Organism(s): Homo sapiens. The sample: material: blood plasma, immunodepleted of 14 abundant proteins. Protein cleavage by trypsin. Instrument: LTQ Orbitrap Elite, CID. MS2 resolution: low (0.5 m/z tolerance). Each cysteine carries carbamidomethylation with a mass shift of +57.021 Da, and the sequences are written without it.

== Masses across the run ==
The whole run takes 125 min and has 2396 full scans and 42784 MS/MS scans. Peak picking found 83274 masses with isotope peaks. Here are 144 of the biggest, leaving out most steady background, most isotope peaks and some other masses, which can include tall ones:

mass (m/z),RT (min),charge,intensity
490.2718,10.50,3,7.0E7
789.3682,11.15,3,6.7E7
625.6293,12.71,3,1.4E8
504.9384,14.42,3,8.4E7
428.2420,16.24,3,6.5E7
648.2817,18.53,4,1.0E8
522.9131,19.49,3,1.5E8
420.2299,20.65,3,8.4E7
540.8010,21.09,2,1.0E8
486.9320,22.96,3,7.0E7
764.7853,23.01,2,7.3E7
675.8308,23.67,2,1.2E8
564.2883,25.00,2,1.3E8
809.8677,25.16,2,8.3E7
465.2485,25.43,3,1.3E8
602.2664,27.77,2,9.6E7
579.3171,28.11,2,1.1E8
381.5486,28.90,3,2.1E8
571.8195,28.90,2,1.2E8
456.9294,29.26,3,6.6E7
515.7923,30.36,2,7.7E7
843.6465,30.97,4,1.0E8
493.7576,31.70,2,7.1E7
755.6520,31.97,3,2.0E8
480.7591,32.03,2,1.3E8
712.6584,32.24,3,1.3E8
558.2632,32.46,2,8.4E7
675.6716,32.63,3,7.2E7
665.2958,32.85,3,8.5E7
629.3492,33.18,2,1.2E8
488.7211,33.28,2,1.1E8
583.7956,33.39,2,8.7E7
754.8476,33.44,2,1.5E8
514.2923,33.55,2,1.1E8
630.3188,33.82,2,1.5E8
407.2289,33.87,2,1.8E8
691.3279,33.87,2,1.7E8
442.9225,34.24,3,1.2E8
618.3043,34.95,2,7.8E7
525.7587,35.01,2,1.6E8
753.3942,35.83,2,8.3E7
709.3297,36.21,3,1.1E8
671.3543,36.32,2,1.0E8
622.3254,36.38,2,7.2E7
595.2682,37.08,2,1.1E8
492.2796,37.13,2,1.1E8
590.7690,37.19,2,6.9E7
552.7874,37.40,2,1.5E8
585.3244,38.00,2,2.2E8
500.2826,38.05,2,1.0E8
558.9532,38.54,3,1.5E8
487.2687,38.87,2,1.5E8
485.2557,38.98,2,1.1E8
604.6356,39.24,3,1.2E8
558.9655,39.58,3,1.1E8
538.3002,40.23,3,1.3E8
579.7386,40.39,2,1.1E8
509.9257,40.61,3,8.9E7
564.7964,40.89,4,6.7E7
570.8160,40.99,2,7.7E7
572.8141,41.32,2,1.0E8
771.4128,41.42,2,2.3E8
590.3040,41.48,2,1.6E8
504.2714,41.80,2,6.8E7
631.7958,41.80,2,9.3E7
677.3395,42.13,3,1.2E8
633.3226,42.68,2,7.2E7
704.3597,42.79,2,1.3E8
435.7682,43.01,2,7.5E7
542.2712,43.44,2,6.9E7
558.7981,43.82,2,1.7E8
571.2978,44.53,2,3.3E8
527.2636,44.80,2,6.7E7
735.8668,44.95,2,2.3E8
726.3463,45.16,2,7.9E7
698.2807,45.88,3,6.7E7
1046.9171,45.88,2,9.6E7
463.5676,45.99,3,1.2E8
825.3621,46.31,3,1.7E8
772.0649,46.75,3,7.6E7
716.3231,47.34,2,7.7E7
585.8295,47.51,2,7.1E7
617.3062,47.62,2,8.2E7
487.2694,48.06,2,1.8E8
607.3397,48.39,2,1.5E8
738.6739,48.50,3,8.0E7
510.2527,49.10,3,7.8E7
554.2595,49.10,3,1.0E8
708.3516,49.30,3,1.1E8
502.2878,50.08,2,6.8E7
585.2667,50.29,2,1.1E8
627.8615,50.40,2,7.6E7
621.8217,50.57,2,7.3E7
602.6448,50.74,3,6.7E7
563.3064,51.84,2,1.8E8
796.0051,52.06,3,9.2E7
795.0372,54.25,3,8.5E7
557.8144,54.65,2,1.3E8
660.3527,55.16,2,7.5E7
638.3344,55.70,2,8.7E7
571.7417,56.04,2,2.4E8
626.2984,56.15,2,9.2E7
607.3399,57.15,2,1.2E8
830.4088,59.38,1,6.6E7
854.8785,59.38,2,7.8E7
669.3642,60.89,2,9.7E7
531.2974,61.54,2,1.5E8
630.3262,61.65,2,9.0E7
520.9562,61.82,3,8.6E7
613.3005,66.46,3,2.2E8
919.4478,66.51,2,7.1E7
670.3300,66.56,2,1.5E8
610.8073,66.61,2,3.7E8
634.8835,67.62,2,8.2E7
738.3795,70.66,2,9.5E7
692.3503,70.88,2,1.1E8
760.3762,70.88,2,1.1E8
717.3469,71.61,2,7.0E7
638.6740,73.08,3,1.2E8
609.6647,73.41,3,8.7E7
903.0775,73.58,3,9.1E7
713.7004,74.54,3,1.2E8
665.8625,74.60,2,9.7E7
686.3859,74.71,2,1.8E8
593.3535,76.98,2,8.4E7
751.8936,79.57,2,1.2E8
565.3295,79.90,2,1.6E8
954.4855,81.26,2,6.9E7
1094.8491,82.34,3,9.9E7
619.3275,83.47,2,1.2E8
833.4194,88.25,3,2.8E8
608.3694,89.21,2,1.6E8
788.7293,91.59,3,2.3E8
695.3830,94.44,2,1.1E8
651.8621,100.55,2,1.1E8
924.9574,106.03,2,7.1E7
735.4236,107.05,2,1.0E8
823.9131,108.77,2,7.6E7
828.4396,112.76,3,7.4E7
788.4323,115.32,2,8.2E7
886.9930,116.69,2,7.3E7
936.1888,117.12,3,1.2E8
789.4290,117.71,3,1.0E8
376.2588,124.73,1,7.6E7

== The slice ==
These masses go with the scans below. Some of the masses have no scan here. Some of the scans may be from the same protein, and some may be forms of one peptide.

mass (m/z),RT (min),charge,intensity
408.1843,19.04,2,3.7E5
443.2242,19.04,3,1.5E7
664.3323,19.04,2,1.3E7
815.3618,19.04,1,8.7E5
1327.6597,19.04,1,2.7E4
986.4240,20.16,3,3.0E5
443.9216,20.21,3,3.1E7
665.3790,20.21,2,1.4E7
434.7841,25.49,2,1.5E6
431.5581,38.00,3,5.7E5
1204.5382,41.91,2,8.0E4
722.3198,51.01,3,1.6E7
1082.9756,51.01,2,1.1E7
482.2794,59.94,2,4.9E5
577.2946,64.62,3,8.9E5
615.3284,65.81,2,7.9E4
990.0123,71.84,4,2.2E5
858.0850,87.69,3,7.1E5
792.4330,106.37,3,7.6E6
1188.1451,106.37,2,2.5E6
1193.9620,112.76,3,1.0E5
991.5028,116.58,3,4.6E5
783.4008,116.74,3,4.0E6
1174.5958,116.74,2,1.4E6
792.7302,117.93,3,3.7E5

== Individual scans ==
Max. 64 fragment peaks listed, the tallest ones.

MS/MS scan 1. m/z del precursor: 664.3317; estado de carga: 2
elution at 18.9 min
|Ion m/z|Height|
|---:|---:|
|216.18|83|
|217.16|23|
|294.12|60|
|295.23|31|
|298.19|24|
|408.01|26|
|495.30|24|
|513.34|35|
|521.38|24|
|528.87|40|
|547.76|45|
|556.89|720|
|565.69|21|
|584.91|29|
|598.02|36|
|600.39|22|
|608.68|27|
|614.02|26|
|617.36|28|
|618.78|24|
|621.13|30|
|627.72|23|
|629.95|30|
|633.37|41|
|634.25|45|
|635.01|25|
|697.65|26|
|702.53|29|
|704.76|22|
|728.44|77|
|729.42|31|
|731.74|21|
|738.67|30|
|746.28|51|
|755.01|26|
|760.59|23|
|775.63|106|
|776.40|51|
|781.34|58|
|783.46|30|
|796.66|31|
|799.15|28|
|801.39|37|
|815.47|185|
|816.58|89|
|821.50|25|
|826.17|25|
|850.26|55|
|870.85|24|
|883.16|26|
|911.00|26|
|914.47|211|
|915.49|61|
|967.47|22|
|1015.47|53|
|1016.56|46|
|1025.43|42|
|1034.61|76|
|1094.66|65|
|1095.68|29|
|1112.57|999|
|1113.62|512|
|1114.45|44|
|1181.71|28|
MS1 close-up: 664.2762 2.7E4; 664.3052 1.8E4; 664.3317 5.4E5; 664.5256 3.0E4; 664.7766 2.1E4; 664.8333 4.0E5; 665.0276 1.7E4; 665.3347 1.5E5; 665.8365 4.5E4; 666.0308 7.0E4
Proposed peptide: SKPTVSSSMEFK
Confidence: 99%
Ion assignments: 216.18: b2, 294.12: y2, 495.30: b5-H2O, 513.34: b5, 556.89: y10++, 600.39: b6, 728.44: y6, 729.42: y6 M+1, 815.47: y7, 816.58: y7 M+1, 914.47: y8, 915.49: y8 M+1, 1015.47: y9, 1034.61: b10, 1094.66: y10-H2O, 1112.57: y10, 1113.62: y10 M+1, 1181.71: b11

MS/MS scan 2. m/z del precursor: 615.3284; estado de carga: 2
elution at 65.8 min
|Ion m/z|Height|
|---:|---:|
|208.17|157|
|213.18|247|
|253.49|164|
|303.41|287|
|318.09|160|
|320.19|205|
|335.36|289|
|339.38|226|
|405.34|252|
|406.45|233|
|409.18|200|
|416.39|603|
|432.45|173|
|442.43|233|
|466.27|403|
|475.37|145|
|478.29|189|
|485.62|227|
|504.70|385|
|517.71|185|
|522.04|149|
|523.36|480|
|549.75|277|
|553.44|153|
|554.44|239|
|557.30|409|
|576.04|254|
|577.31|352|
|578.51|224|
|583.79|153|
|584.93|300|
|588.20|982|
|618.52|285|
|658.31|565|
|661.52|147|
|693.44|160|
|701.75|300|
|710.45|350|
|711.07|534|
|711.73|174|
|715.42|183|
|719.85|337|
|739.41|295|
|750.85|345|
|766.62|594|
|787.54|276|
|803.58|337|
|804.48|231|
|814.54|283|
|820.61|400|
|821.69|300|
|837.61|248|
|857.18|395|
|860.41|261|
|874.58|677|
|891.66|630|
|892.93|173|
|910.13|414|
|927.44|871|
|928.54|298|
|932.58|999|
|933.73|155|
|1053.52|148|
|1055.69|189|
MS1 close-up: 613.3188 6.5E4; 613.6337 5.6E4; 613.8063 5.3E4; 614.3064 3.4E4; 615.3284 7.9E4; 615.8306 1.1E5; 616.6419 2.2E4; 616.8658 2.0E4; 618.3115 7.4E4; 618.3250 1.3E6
Proposed peptide: [+27.9949]-LTISEQNIQR
Confidence: 80%
Competing matches: something else (confidence 20%)
Ion assignments: 303.41: y2, 416.39: y3, 554.44: b5-H2O, 658.31: y5, 787.54: y6, 814.54: b7, 874.58: y7, 927.44: b8, 928.54: b8 M+1, 1055.69: b9

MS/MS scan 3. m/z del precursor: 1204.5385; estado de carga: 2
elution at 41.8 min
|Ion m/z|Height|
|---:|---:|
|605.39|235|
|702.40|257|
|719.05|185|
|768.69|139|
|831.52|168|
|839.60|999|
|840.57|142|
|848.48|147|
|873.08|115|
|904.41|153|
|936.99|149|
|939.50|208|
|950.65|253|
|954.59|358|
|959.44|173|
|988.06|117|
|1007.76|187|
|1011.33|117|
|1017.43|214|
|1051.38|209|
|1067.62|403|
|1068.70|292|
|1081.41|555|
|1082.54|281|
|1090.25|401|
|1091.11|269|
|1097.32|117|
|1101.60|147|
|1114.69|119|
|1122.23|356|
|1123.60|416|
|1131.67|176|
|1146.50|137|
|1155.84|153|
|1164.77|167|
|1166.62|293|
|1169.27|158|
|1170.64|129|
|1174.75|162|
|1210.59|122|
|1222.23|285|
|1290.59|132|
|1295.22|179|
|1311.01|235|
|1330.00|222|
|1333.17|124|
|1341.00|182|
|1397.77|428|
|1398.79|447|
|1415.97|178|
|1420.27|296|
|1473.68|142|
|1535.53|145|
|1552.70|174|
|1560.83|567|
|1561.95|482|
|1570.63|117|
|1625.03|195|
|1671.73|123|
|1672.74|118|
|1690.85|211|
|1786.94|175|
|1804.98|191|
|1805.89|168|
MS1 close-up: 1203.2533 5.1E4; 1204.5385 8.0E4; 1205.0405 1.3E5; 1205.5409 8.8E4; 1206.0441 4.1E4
Proposed peptide: TQFNNNEYSQDLDAYNTKDK
Confidence: 99%
Ion assignments: 605.39: b5 or y5, 702.40: b6-NH3, 831.52: b7-NH3, 839.60: y7, 840.57: y7 M+1, 848.48: b7, 954.59: y8, 1067.62: y9, 1068.70: y9 M+1, 1090.25: y18++, 1397.77: y12, 1398.79: y12 M+1, 1552.70: b13-NH3, 1560.83: y13, 1561.95: y13 M+1

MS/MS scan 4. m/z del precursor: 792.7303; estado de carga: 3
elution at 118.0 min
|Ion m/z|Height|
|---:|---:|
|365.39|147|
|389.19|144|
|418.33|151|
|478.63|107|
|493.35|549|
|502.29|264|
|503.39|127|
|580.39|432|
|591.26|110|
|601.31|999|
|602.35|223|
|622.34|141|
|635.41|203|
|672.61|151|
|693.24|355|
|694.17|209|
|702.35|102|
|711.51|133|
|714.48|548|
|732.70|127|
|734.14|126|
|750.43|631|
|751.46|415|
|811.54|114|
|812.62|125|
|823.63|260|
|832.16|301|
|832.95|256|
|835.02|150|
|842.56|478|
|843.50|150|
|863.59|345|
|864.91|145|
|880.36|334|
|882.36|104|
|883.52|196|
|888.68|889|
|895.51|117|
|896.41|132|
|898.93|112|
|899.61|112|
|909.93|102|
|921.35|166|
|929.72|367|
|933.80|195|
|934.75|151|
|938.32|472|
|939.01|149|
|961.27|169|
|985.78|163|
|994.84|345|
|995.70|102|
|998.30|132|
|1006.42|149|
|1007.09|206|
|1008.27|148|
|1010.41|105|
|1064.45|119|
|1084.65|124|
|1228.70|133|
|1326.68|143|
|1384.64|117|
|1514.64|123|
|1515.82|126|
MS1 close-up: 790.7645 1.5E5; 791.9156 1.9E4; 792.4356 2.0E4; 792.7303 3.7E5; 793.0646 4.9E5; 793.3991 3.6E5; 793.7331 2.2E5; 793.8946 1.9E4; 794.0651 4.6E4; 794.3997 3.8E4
Proposed peptide: [+27.9949]-CSLLVLENELNAELGLSGASMK
Confidence: 85%
Competing matches: CS[+27.9949]LLVLENELNAELGLSGASMK (confidence 5%)
The peaks do not settle the modification site.
Ion assignments (best match): 365.39: y3, 389.19: b3, 493.35: y5, 502.29: b4, 580.39: y6, 601.31: b5, 602.35: b5 M+1, 693.24: b12++ or y7, 714.48: b6, 750.43: y8, 832.16: y16++, 842.56: b15++, 863.59: y9, 888.68: y17++, 898.93: b16++, 938.32: y18++, 985.78: y19-H2O++, 994.84: y19++, 1384.64: b12, 1515.82: y15-H2O

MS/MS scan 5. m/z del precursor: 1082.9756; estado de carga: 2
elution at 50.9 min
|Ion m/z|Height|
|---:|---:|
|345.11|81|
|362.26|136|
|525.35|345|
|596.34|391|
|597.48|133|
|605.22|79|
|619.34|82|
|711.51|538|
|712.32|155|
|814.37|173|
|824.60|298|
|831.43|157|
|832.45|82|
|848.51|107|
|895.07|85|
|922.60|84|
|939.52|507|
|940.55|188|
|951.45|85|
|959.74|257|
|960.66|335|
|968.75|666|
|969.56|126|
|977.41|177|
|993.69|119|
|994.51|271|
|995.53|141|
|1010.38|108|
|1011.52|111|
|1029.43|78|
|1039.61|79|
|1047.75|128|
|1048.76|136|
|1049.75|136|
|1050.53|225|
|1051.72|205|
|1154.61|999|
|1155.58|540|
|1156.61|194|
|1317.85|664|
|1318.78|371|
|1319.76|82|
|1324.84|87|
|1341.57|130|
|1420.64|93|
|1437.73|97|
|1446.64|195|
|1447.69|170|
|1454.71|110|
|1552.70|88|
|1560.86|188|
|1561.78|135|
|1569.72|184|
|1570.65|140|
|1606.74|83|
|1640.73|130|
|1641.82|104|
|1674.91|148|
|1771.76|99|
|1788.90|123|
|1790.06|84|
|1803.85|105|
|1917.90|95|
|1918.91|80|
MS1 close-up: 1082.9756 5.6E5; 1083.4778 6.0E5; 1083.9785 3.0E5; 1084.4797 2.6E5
Relative to scan 3, this peptide measures about 243.13 Da lighter. Shared peaks include scan 3's b7. Moved by the same mass: that scan's y7 to 596.34 (y5 here), y8 to 711.51 (y6 here), y9 to 824.60 (y7 here), y12 to 1154.61 (y10 here), y13 to 1317.85 (y11 here).
Proposed peptide: TQFNNNEYSQDLDAYNTK
Confidence: 99%
Ion assignments: 362.26: y3, 525.35: y4, 596.34: y5, 597.48: y5 M+1, 605.22: b5, 711.51: y6, 712.32: y6 M+1, 824.60: y7, 831.43: b7-NH3, 832.45: b7-NH3 M+1, 848.51: b7, 895.07: y15++, 922.60: y8-NH3, 939.52: y8, 940.55: y8 M+1, 968.75: y16++, 994.51: b8-NH3, 995.53: b8-NH3 M+1, 1011.52: b8, 1050.53: y9-NH3, 1154.61: y10, 1155.58: y10 M+1, 1317.85: y11, 1318.78: y11 M+1, 1341.57: b11, 1437.73: b12-NH3, 1446.64: y12, 1447.69: y12 M+1, 1454.71: b12, 1552.70: b13-NH3, 1560.86: y13, 1561.78: y13 M+1, 1569.72: b13, 1570.65: b13 M+1, 1640.73: b14, 1641.82: b14 M+1, 1674.91: y14, 1771.76: y15-NH3, 1788.90: y15, 1790.06: y15 M+1, 1803.85: b15, 1917.90: b16

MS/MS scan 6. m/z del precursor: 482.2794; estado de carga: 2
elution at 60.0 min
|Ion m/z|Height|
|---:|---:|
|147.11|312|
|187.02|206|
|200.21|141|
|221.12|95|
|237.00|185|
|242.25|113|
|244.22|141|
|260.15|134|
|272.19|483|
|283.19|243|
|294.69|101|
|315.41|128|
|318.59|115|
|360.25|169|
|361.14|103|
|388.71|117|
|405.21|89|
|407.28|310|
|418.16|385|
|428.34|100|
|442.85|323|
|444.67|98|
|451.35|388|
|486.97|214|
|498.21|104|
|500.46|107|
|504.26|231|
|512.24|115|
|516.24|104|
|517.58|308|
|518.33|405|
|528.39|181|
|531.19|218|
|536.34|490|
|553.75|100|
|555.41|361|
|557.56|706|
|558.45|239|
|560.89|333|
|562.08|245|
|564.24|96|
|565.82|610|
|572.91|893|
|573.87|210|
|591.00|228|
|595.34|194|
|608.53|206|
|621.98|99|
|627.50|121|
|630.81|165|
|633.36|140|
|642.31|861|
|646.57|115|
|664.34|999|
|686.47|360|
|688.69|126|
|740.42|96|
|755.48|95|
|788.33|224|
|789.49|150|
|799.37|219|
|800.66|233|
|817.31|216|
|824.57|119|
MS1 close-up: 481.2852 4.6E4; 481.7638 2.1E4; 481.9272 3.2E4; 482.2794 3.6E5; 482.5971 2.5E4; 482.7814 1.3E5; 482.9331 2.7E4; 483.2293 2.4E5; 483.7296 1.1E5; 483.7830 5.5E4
Proposed peptide: [+27.9949]-TGLKEFLK
Confidence: 90%
Ion assignments: 147.11: y1, 187.02: b2, 260.15: y2, 272.19: a3, 407.28: y3, 428.34: b4, 536.34: y4, 664.34: y5, 799.37: b7-H2O

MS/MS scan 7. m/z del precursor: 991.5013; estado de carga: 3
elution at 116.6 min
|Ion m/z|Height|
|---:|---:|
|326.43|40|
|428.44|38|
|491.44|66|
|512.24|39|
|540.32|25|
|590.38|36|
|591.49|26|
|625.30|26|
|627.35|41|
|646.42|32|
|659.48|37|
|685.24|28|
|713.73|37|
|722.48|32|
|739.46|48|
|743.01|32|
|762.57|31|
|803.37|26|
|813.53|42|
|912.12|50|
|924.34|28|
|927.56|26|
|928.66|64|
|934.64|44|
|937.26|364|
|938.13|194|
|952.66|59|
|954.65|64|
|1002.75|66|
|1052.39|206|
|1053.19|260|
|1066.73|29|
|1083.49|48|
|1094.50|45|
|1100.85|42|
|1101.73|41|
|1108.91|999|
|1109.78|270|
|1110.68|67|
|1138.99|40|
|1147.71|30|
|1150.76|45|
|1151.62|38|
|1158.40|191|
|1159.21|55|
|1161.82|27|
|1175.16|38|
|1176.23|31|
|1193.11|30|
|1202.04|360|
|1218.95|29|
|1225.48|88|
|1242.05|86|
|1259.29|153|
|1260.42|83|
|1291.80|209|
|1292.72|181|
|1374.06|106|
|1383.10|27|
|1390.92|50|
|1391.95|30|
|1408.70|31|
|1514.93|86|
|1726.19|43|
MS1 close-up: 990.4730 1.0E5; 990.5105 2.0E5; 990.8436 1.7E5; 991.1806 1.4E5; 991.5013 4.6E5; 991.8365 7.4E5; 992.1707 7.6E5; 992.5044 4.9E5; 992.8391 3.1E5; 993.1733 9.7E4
Proposed peptide: LNDLN[+0.9840]SVLVMPTFHVPFTDLQVPSCK
Confidence: 65%
Competing matches: LN[+0.9840]DLNSVLVMPTFHVPFTDLQVPSCK (confidence 10%); something else (confidence 25%)
The peaks do not settle the modification site.
Ion assignments (best match): 428.44: a4, 491.44: y4, 590.38: y5, 813.53: y7-H2O, 937.26: y16++, 952.66: b9-NH3, 1002.75: y17++, 1052.39: y18++, 1100.85: b10, 1108.91: y19++, 1158.40: y20++, 1202.04: y21++, 1242.05: b22++, 1259.29: y22++, 1291.80: y11, 1292.72: y11 M+1, 1390.92: y12, 1391.95: y12 M+1

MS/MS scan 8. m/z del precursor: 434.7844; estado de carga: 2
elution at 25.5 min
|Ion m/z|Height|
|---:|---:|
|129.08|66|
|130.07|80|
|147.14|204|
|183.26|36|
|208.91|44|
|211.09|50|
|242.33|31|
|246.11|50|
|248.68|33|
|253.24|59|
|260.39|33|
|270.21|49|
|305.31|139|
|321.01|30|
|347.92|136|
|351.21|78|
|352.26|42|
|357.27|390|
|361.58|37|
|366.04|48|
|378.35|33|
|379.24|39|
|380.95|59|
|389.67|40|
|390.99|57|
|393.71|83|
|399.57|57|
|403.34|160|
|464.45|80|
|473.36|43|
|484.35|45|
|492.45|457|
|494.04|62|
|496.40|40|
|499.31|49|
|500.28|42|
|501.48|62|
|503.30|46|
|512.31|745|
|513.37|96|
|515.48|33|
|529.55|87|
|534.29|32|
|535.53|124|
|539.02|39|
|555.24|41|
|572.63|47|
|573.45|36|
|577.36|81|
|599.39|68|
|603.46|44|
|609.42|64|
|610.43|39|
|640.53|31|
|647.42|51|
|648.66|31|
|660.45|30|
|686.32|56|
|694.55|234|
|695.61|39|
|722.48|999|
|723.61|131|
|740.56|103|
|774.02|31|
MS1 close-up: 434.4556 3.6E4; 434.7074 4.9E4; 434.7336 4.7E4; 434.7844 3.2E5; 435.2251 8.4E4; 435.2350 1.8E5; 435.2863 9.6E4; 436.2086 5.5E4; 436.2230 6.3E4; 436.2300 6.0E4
Proposed peptide: LRLEPLK
Confidence: 75%
Competing matches: something else (confidence 25%)
Ion assignments: 129.08: y1-H2O, 130.07: y1-NH3, 147.14: y1, 253.24: b2-NH3, 270.21: b2, 305.31: b5++, 357.27: y3, 484.35: a4, 512.31: b4, 513.37: b4 M+1, 599.39: y5, 609.42: b5, 722.48: b6, 723.61: b6 M+1

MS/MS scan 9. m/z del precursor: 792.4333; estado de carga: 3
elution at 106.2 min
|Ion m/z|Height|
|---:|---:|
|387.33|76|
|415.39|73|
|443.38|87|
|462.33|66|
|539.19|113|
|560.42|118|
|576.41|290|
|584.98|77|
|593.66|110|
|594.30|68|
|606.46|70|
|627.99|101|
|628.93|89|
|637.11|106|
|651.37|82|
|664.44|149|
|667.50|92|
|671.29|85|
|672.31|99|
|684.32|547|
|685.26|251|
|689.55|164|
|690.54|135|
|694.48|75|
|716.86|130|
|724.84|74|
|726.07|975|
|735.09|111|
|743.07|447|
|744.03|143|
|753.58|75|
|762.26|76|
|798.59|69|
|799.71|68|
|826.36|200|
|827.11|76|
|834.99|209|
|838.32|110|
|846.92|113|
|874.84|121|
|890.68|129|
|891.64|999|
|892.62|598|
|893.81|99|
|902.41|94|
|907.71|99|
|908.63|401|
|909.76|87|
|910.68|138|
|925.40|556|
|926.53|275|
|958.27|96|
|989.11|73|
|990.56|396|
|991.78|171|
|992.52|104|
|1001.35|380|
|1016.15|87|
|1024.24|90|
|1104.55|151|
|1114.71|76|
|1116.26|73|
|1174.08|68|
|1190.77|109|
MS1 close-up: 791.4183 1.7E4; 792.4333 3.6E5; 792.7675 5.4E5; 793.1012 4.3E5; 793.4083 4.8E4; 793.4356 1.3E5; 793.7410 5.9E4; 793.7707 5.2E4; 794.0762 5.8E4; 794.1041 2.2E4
Proposed peptide: QTVNLQLQPYSLVTTLNSDLK
Confidence: 99%
Ion assignments: 443.38: b4, 462.33: y4, 576.41: y5, 593.66: b10++, 627.99: b11-H2O++, 637.11: b11++, 672.31: y6-NH3, 684.32: b6, 685.26: b6 M+1, 689.55: y6, 726.07: y13++, 743.07: b13++, 834.99: b15-H2O++, 846.92: y15++, 891.64: y8, 892.62: y8 M+1, 908.63: b8-NH3, 909.76: b8-NH3 M+1, 910.68: y16++, 925.40: b8, 926.53: b8 M+1, 990.56: y9, 1001.35: b18++, 1024.24: y18++, 1190.77: y11

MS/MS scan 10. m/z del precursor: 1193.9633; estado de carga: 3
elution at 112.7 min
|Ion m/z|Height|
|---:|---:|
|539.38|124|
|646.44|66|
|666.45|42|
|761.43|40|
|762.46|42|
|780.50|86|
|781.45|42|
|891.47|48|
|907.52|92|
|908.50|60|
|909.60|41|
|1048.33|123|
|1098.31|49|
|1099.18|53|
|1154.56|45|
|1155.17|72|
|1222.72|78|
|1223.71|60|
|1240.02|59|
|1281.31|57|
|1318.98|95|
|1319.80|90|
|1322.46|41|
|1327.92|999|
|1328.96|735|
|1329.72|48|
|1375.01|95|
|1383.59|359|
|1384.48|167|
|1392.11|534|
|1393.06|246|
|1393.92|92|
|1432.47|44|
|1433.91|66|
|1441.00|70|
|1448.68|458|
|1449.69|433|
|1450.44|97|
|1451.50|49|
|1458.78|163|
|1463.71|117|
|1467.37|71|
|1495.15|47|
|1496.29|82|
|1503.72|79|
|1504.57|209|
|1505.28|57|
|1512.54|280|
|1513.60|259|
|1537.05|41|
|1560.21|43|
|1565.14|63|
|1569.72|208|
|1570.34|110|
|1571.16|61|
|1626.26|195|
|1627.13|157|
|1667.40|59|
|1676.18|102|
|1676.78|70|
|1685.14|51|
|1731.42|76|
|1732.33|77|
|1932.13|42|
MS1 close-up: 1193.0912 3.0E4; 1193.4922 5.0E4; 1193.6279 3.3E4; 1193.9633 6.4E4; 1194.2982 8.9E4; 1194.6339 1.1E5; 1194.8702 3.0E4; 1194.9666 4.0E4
Proposed peptide: QTVNLQLQPYSLVTTLN[+0.9840]SDLKYNALDLTNNGK
Confidence: 25%
Competing matches: QTVNLQLQPYSLVTTLNSDLKYNALDLTNN[+0.9840]GK (confidence 25%); QTVNLQLQPYSLVTTLNSDLKYN[+0.9840]ALDLTNNGK (confidence 15%); QTVNLQLQPYSLVTTLNSDLKYNALDLTNNGK isolated at M+1 (confidence 10%); something else (confidence 25%)
Ion assignments (best match): 539.38: b5-NH3, 646.44: y6, 666.45: b6-H2O, 761.43: y7, 780.50: b7-NH3, 781.45: b7-NH3 M+1, 907.52: b8-H2O, 1048.33: y19++, 1098.31: y20++, 1154.56: y21++, 1222.72: y11, 1223.71: y11 M+1, 1327.92: y24++, 1383.59: y25-H2O++ or y25-NH3++, 1392.11: y25++, 1448.68: y26++, 1458.78: b26-H2O++, 1463.71: y13, 1512.54: y27++, 1569.72: y28++, 1626.26: y29++, 1676.18: y30++

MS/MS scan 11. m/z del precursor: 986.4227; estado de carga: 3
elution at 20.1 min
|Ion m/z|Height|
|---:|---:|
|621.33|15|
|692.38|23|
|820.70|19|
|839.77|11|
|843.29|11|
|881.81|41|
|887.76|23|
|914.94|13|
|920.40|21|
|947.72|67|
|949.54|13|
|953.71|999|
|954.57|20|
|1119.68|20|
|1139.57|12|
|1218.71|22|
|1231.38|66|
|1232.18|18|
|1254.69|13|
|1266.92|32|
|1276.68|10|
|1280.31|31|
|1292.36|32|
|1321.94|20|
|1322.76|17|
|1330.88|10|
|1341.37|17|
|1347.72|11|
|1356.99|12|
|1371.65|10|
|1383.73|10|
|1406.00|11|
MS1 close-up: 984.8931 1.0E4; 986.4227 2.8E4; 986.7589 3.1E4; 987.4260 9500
Proposed peptide: RWDNDDM[+15.9949]TDDIPESSLFSPMPSEEK
Confidence: 75%
Competing matches: RWDNDDMTDDIPESSLFSPM[+15.9949]PSEEK (confidence 15%)
The peaks do not settle the modification site.
Ion assignments (best match): 953.71: b16++, 1280.31: b10

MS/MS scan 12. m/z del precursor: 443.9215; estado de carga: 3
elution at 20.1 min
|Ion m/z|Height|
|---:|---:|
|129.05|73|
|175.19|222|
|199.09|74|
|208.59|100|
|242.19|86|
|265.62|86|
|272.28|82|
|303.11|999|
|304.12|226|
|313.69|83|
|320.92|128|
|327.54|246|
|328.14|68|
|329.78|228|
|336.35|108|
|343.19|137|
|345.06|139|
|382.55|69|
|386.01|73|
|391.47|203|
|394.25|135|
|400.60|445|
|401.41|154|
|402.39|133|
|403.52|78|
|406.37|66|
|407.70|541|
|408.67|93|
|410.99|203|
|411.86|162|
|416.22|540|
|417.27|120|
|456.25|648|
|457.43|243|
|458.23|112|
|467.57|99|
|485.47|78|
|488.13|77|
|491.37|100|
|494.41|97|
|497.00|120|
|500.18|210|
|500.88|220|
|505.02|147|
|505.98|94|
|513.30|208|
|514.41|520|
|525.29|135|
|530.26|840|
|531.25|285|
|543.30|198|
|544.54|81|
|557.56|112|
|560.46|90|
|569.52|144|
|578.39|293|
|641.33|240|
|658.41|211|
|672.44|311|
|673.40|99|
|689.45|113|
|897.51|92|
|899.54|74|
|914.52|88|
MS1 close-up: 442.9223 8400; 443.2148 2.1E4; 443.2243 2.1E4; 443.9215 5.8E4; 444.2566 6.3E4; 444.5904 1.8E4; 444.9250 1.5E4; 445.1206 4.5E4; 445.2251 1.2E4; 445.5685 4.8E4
Proposed peptide: KLTISEQNIQR
Confidence: 99%
Ion assignments: 175.19: y1, 208.59: y3++, 242.19: b2, 265.62: y4++, 272.28: b5++, 303.11: y2, 329.78: y5++, 343.19: b3, 394.25: y6++, 400.60: b7++, 416.22: y3, 417.27: y3 M+1, 456.25: b4, 457.43: b4 M+1, 494.41: y8++, 514.41: b9++, 525.29: b5-H2O, 530.26: y4, 531.25: y4 M+1, 543.30: b5, 578.39: b10++, 641.33: y5-NH3, 658.41: y5, 672.44: b6, 673.40: b6 M+1, 914.52: b8

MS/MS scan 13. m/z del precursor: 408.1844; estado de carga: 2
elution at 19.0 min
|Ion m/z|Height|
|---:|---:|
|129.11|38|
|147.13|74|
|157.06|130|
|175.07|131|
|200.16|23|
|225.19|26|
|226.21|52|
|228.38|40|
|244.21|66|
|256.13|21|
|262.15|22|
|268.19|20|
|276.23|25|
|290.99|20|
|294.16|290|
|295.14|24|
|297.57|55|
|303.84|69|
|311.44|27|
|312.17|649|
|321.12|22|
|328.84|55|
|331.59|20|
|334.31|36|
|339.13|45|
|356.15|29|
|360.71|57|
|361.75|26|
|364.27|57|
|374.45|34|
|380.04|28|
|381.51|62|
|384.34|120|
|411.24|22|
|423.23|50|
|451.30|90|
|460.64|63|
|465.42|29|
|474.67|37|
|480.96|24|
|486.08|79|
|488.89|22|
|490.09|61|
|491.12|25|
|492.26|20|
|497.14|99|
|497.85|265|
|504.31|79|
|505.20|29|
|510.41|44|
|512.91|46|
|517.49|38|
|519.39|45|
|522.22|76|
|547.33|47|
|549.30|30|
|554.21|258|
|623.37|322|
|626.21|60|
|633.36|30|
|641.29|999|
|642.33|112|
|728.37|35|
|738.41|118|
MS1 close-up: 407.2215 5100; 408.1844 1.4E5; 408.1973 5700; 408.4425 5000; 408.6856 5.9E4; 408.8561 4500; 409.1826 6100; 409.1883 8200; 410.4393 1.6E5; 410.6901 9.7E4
Against scan 1, the neutral mass is about 512.29 Da lighter. The two peak together, so the shorter may have broken off the longer in the ion source. The peaks in common include that scan's y2 and y6. Moved by the same mass: that scan's b10 to 522.22 (b5 here).
Proposed peptide: SSSMEFK
Confidence: 99%
Ion assignments: 129.11: y1-H2O, 157.06: b2-H2O, 175.07: b2, 262.15: b3, 294.16: y2, 312.17: y5-H2O++, 423.23: y3, 522.22: b5, 554.21: y4, 641.29: y5, 642.33: y5 M+1, 728.37: y6

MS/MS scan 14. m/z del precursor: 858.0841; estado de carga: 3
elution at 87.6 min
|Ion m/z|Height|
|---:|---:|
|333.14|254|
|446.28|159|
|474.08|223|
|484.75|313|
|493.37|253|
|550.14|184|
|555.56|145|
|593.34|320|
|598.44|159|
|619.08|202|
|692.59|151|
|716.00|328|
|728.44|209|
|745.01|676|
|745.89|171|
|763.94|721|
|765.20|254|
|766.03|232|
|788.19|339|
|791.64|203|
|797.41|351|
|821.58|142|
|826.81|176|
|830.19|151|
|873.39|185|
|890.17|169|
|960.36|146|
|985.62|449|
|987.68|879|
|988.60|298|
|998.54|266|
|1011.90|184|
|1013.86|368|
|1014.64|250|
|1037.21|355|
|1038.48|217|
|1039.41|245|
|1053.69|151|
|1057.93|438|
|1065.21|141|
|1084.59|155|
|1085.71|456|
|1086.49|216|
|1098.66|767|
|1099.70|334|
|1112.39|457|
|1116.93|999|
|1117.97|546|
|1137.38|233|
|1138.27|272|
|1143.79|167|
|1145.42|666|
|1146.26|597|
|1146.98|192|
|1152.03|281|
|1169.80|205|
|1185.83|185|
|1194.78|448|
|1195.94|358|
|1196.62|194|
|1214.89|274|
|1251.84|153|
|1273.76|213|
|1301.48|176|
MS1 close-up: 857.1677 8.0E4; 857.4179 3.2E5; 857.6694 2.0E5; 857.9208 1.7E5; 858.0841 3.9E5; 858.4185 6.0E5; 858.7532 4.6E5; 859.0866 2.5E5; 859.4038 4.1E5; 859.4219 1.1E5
Proposed peptide: [+27.9949]-GMTRPLSTLISSSQSCQYTLDAK
Confidence: 30%
Competing matches: something else (confidence 70%)
Ion assignments: 333.14: y3, 446.28: y4, 493.37: b9++, 550.14: b10++, 593.34: b11++, 788.19: b15++, 821.58: y7-NH3, 985.62: b9, 998.54: y8, 1013.86: b18++, 1085.71: y9, 1098.66: b10, 1099.70: b10 M+1, 1185.83: b11, 1196.62: y10-NH3

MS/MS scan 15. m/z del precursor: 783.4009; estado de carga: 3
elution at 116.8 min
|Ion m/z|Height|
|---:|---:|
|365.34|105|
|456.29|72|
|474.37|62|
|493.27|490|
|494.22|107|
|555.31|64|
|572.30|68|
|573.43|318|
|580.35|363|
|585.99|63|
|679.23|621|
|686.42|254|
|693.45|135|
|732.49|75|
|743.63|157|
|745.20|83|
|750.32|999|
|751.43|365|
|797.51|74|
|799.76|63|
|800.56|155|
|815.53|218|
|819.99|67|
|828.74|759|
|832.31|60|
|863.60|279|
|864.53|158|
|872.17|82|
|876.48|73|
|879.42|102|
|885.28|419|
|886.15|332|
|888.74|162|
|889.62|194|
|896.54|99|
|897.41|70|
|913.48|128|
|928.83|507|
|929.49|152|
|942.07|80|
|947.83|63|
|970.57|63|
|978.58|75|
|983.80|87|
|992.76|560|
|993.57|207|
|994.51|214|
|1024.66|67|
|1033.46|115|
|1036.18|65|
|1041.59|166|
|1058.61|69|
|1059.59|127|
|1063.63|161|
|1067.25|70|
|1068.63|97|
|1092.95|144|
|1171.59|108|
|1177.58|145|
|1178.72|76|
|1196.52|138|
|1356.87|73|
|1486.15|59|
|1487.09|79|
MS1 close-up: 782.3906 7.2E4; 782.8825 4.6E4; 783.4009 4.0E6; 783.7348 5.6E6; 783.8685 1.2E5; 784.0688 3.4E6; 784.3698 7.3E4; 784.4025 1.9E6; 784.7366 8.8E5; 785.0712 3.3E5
Compared with scan 4, the neutral mass is about 27.99 Da lighter. The peaks in common include scan 4's y3, y5, y6, y8, y9, y16++, y17++ and y19++. Shifted by that mass, divided by the ion's charge: scan 4's b4 to 474.37, b5 to 573.43, b6 to 686.42, b12 to 1356.87, b15++ to 828.74.
Proposed peptide: CSLLVLENELNAELGLSGASMK
Confidence: 99%
Ion assignments: 365.34: y3, 456.29: b4-H2O, 474.37: b4, 493.27: y5, 494.22: y5 M+1, 555.31: b5-H2O, 573.43: b5, 580.35: y6, 679.23: b12++, 686.42: b6, 693.45: y7, 732.49: y8-H2O, 743.63: b13++, 750.32: y8, 751.43: y8 M+1, 797.51: b7-H2O, 815.53: b7, 828.74: b15++, 832.31: y16++, 863.60: y9, 864.53: y9 M+1, 885.28: b16++, 888.74: y17++, 928.83: b17++, 929.49: b8, 983.80: b19-H2O++, 992.76: b19++ or y10, 994.51: y19++, 1036.18: b20++, 1041.59: b9-NH3, 1058.61: b9, 1063.63: y11, 1171.59: b10, 1177.58: y12, 1178.72: y12 M+1, 1356.87: b12

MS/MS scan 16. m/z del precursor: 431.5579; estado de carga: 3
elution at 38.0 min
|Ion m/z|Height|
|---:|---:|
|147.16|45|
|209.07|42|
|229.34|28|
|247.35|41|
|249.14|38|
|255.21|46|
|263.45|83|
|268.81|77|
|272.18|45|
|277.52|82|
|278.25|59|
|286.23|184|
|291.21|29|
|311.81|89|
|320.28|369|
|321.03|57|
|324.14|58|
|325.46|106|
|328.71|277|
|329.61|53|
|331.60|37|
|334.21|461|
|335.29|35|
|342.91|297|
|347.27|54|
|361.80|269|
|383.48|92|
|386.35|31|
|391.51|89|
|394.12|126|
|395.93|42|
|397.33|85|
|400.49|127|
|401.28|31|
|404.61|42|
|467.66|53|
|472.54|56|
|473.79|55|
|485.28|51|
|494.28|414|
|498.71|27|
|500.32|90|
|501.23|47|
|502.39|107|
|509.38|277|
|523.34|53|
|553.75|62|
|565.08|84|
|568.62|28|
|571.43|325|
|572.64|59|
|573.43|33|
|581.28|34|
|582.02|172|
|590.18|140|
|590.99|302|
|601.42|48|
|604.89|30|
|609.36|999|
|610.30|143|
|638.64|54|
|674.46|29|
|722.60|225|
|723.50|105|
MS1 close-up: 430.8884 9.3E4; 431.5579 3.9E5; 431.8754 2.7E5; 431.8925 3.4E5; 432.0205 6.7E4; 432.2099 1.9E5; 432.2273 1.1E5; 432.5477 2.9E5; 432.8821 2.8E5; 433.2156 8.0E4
Proposed peptide: N[+0.9840]RNNALDFVTK
Confidence: 70%
Competing matches: NRN[+0.9840]NALDFVTK (confidence 10%); NR[+0.9840]NNALDFVTK (confidence 5%); something else (confidence 15%)
The peaks do not settle the modification site.
Ion assignments (best match): 147.16: y1, 255.21: b2-NH3, 272.18: b2, 286.23: b5++, 342.91: b6++, 347.27: y3, 361.80: y6++, 386.35: b3, 397.33: y7++, 400.49: b7++, 494.28: y4, 500.32: b4, 502.39: y9-H2O++, 565.08: b10-H2O++, 571.43: b5, 609.36: y5, 610.30: y5 M+1, 722.60: y6, 723.50: y6 M+1

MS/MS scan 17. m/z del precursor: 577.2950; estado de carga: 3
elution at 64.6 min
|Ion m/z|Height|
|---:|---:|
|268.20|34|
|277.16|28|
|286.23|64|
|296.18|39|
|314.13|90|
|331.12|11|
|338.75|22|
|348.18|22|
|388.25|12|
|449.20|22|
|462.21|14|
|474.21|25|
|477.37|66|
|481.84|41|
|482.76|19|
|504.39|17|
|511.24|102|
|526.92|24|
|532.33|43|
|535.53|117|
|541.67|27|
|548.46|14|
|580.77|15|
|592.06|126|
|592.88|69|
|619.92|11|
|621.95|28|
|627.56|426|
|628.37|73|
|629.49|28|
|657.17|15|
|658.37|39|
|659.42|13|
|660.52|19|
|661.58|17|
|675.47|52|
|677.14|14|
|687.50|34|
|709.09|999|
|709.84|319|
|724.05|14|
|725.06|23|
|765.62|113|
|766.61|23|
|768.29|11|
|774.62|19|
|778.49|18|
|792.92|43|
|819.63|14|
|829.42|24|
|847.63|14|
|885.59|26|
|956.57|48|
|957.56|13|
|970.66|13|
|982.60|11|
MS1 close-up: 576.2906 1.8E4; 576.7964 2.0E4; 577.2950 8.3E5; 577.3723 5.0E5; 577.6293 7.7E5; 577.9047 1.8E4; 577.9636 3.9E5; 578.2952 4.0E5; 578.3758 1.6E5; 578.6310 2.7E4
Proposed peptide: [+27.9949]-ATLYALSHAVNNYHK
Confidence: 85%
Competing matches: something else (confidence 15%)
Ion assignments: 286.23: a3, 296.18: b3-H2O, 314.13: b3, 477.37: b4, 535.53: y9++, 592.06: y10++, 627.56: y11++, 658.37: y5-NH3, 659.42: y5-NH3 M+1, 675.47: y5, 709.09: y12++, 765.62: y13++, 885.59: b8, 956.57: b9, 957.56: b9 M+1

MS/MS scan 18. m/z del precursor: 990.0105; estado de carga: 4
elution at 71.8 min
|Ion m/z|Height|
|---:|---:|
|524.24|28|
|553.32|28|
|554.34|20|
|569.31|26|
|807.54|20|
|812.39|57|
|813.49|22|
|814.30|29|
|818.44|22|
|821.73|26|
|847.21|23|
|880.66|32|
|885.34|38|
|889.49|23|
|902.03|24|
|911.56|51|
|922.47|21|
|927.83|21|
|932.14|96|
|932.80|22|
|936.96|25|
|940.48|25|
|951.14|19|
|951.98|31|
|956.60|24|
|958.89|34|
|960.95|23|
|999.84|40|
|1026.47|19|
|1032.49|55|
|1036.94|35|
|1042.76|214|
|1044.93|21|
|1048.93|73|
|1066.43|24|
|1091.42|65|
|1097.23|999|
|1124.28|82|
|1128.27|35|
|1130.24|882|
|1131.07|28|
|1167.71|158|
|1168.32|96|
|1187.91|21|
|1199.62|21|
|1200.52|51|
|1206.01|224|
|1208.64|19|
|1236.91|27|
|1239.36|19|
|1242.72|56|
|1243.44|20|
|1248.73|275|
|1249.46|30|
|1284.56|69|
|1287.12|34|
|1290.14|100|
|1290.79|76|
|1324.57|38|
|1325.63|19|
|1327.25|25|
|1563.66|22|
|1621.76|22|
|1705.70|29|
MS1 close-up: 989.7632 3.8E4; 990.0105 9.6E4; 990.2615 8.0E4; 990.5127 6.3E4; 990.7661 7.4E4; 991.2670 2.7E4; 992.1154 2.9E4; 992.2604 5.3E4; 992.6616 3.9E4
Proposed peptide: VNQNLVYESGSLNFSKLEIQSQVDSQHVGHSVLTAK isolated at M+1
Confidence: 50%
Competing matches: VNQNLVYESGSLNFSKLEIQSQ[+0.9840]VDSQHVGHSVLTAK (confidence 10%); VNQNLVYESGSLNFSKLEIQ[+0.9840]SQVDSQHVGHSVLTAK (confidence 10%); VNQNLVYESGSLN[+0.9840]FSKLEIQSQVDSQHVGHSVLTAK (confidence 10%); something else (confidence 20%)
Ion assignments (best match): 569.31: b5, 812.39: y8, 911.56: y9, 1042.76: y29+++, 1097.23: y30+++, 1130.24: y31+++, 1206.01: y33+++, 1248.73: y34+++, 1290.14: b23++

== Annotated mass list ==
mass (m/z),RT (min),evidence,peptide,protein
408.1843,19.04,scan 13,SSSMEFK,APOB
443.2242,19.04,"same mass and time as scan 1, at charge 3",SKPTVSSSMEFK,APOB
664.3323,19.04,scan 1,SKPTVSSSMEFK,APOB
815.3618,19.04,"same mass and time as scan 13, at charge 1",SSSMEFK,APOB
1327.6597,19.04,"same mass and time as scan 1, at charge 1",SKPTVSSSMEFK,APOB
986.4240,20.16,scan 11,RWDNDDM[+15.9949]TDDIPESSLFSPMPSEEK (site uncertain),ANLN
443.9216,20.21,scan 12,KLTISEQNIQR,APOB
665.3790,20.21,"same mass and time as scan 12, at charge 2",KLTISEQNIQR,APOB
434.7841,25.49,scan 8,LRLEPLK (uncertain),"APOB, if the peptide is right"
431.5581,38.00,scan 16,N[+0.9840]RNNALDFVTK (site uncertain),APOB
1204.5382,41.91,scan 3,TQFNNNEYSQDLDAYNTKDK,APOB
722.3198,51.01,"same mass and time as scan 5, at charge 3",TQFNNNEYSQDLDAYNTK,APOB
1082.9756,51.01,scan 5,TQFNNNEYSQDLDAYNTK,APOB
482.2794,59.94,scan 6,[+27.9949]-TGLKEFLK,APOB
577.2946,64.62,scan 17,[+27.9949]-ATLYALSHAVNNYHK,APOB
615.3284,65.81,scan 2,[+27.9949]-LTISEQNIQR (uncertain),"APOB, if the peptide is right"
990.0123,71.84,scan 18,VNQNLVYESGSLNFSKLEIQSQVDSQHVGHSVLTAK isolated at M+1 (uncertain),"APOB, if the peptide is right"
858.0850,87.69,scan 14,[+27.9949]-GMTRPLSTLISSSQSCQYTLDAK (only a guess),"APOB, if the peptide is right"
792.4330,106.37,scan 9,QTVNLQLQPYSLVTTLNSDLK,APOB
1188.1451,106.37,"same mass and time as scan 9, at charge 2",QTVNLQLQPYSLVTTLNSDLK,APOB
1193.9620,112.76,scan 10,QTVNLQLQPYSLVTTLN[+0.9840]SDLKYNALDLTNNGK (only a guess),"APOB, if the peptide is right"
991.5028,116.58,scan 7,LNDLN[+0.9840]SVLVMPTFHVPFTDLQVPSCK (uncertain),"APOB, if the peptide is right"
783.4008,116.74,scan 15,CSLLVLENELNAELGLSGASMK,APOB
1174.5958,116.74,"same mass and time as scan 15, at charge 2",CSLLVLENELNAELGLSGASMK,APOB
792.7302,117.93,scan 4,[+27.9949]-CSLLVLENELNAELGLSGASMK (site uncertain),APOB

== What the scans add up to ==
- Scans 1, 3, 4, 5, 6, 9, 12, 13, 15, 16 and 17: 10 peptides of Apolipoprotein B-100 (APOB, P04114). These scans cover residues 334-344, 440-454, 1662-1683, 1782-1802, 1985-2004, 3156-3163, 3211-3221 and 3450-3461 of its 4563 residues. Scans 2, 7, 8, 10, 14 and 18 may belong here too.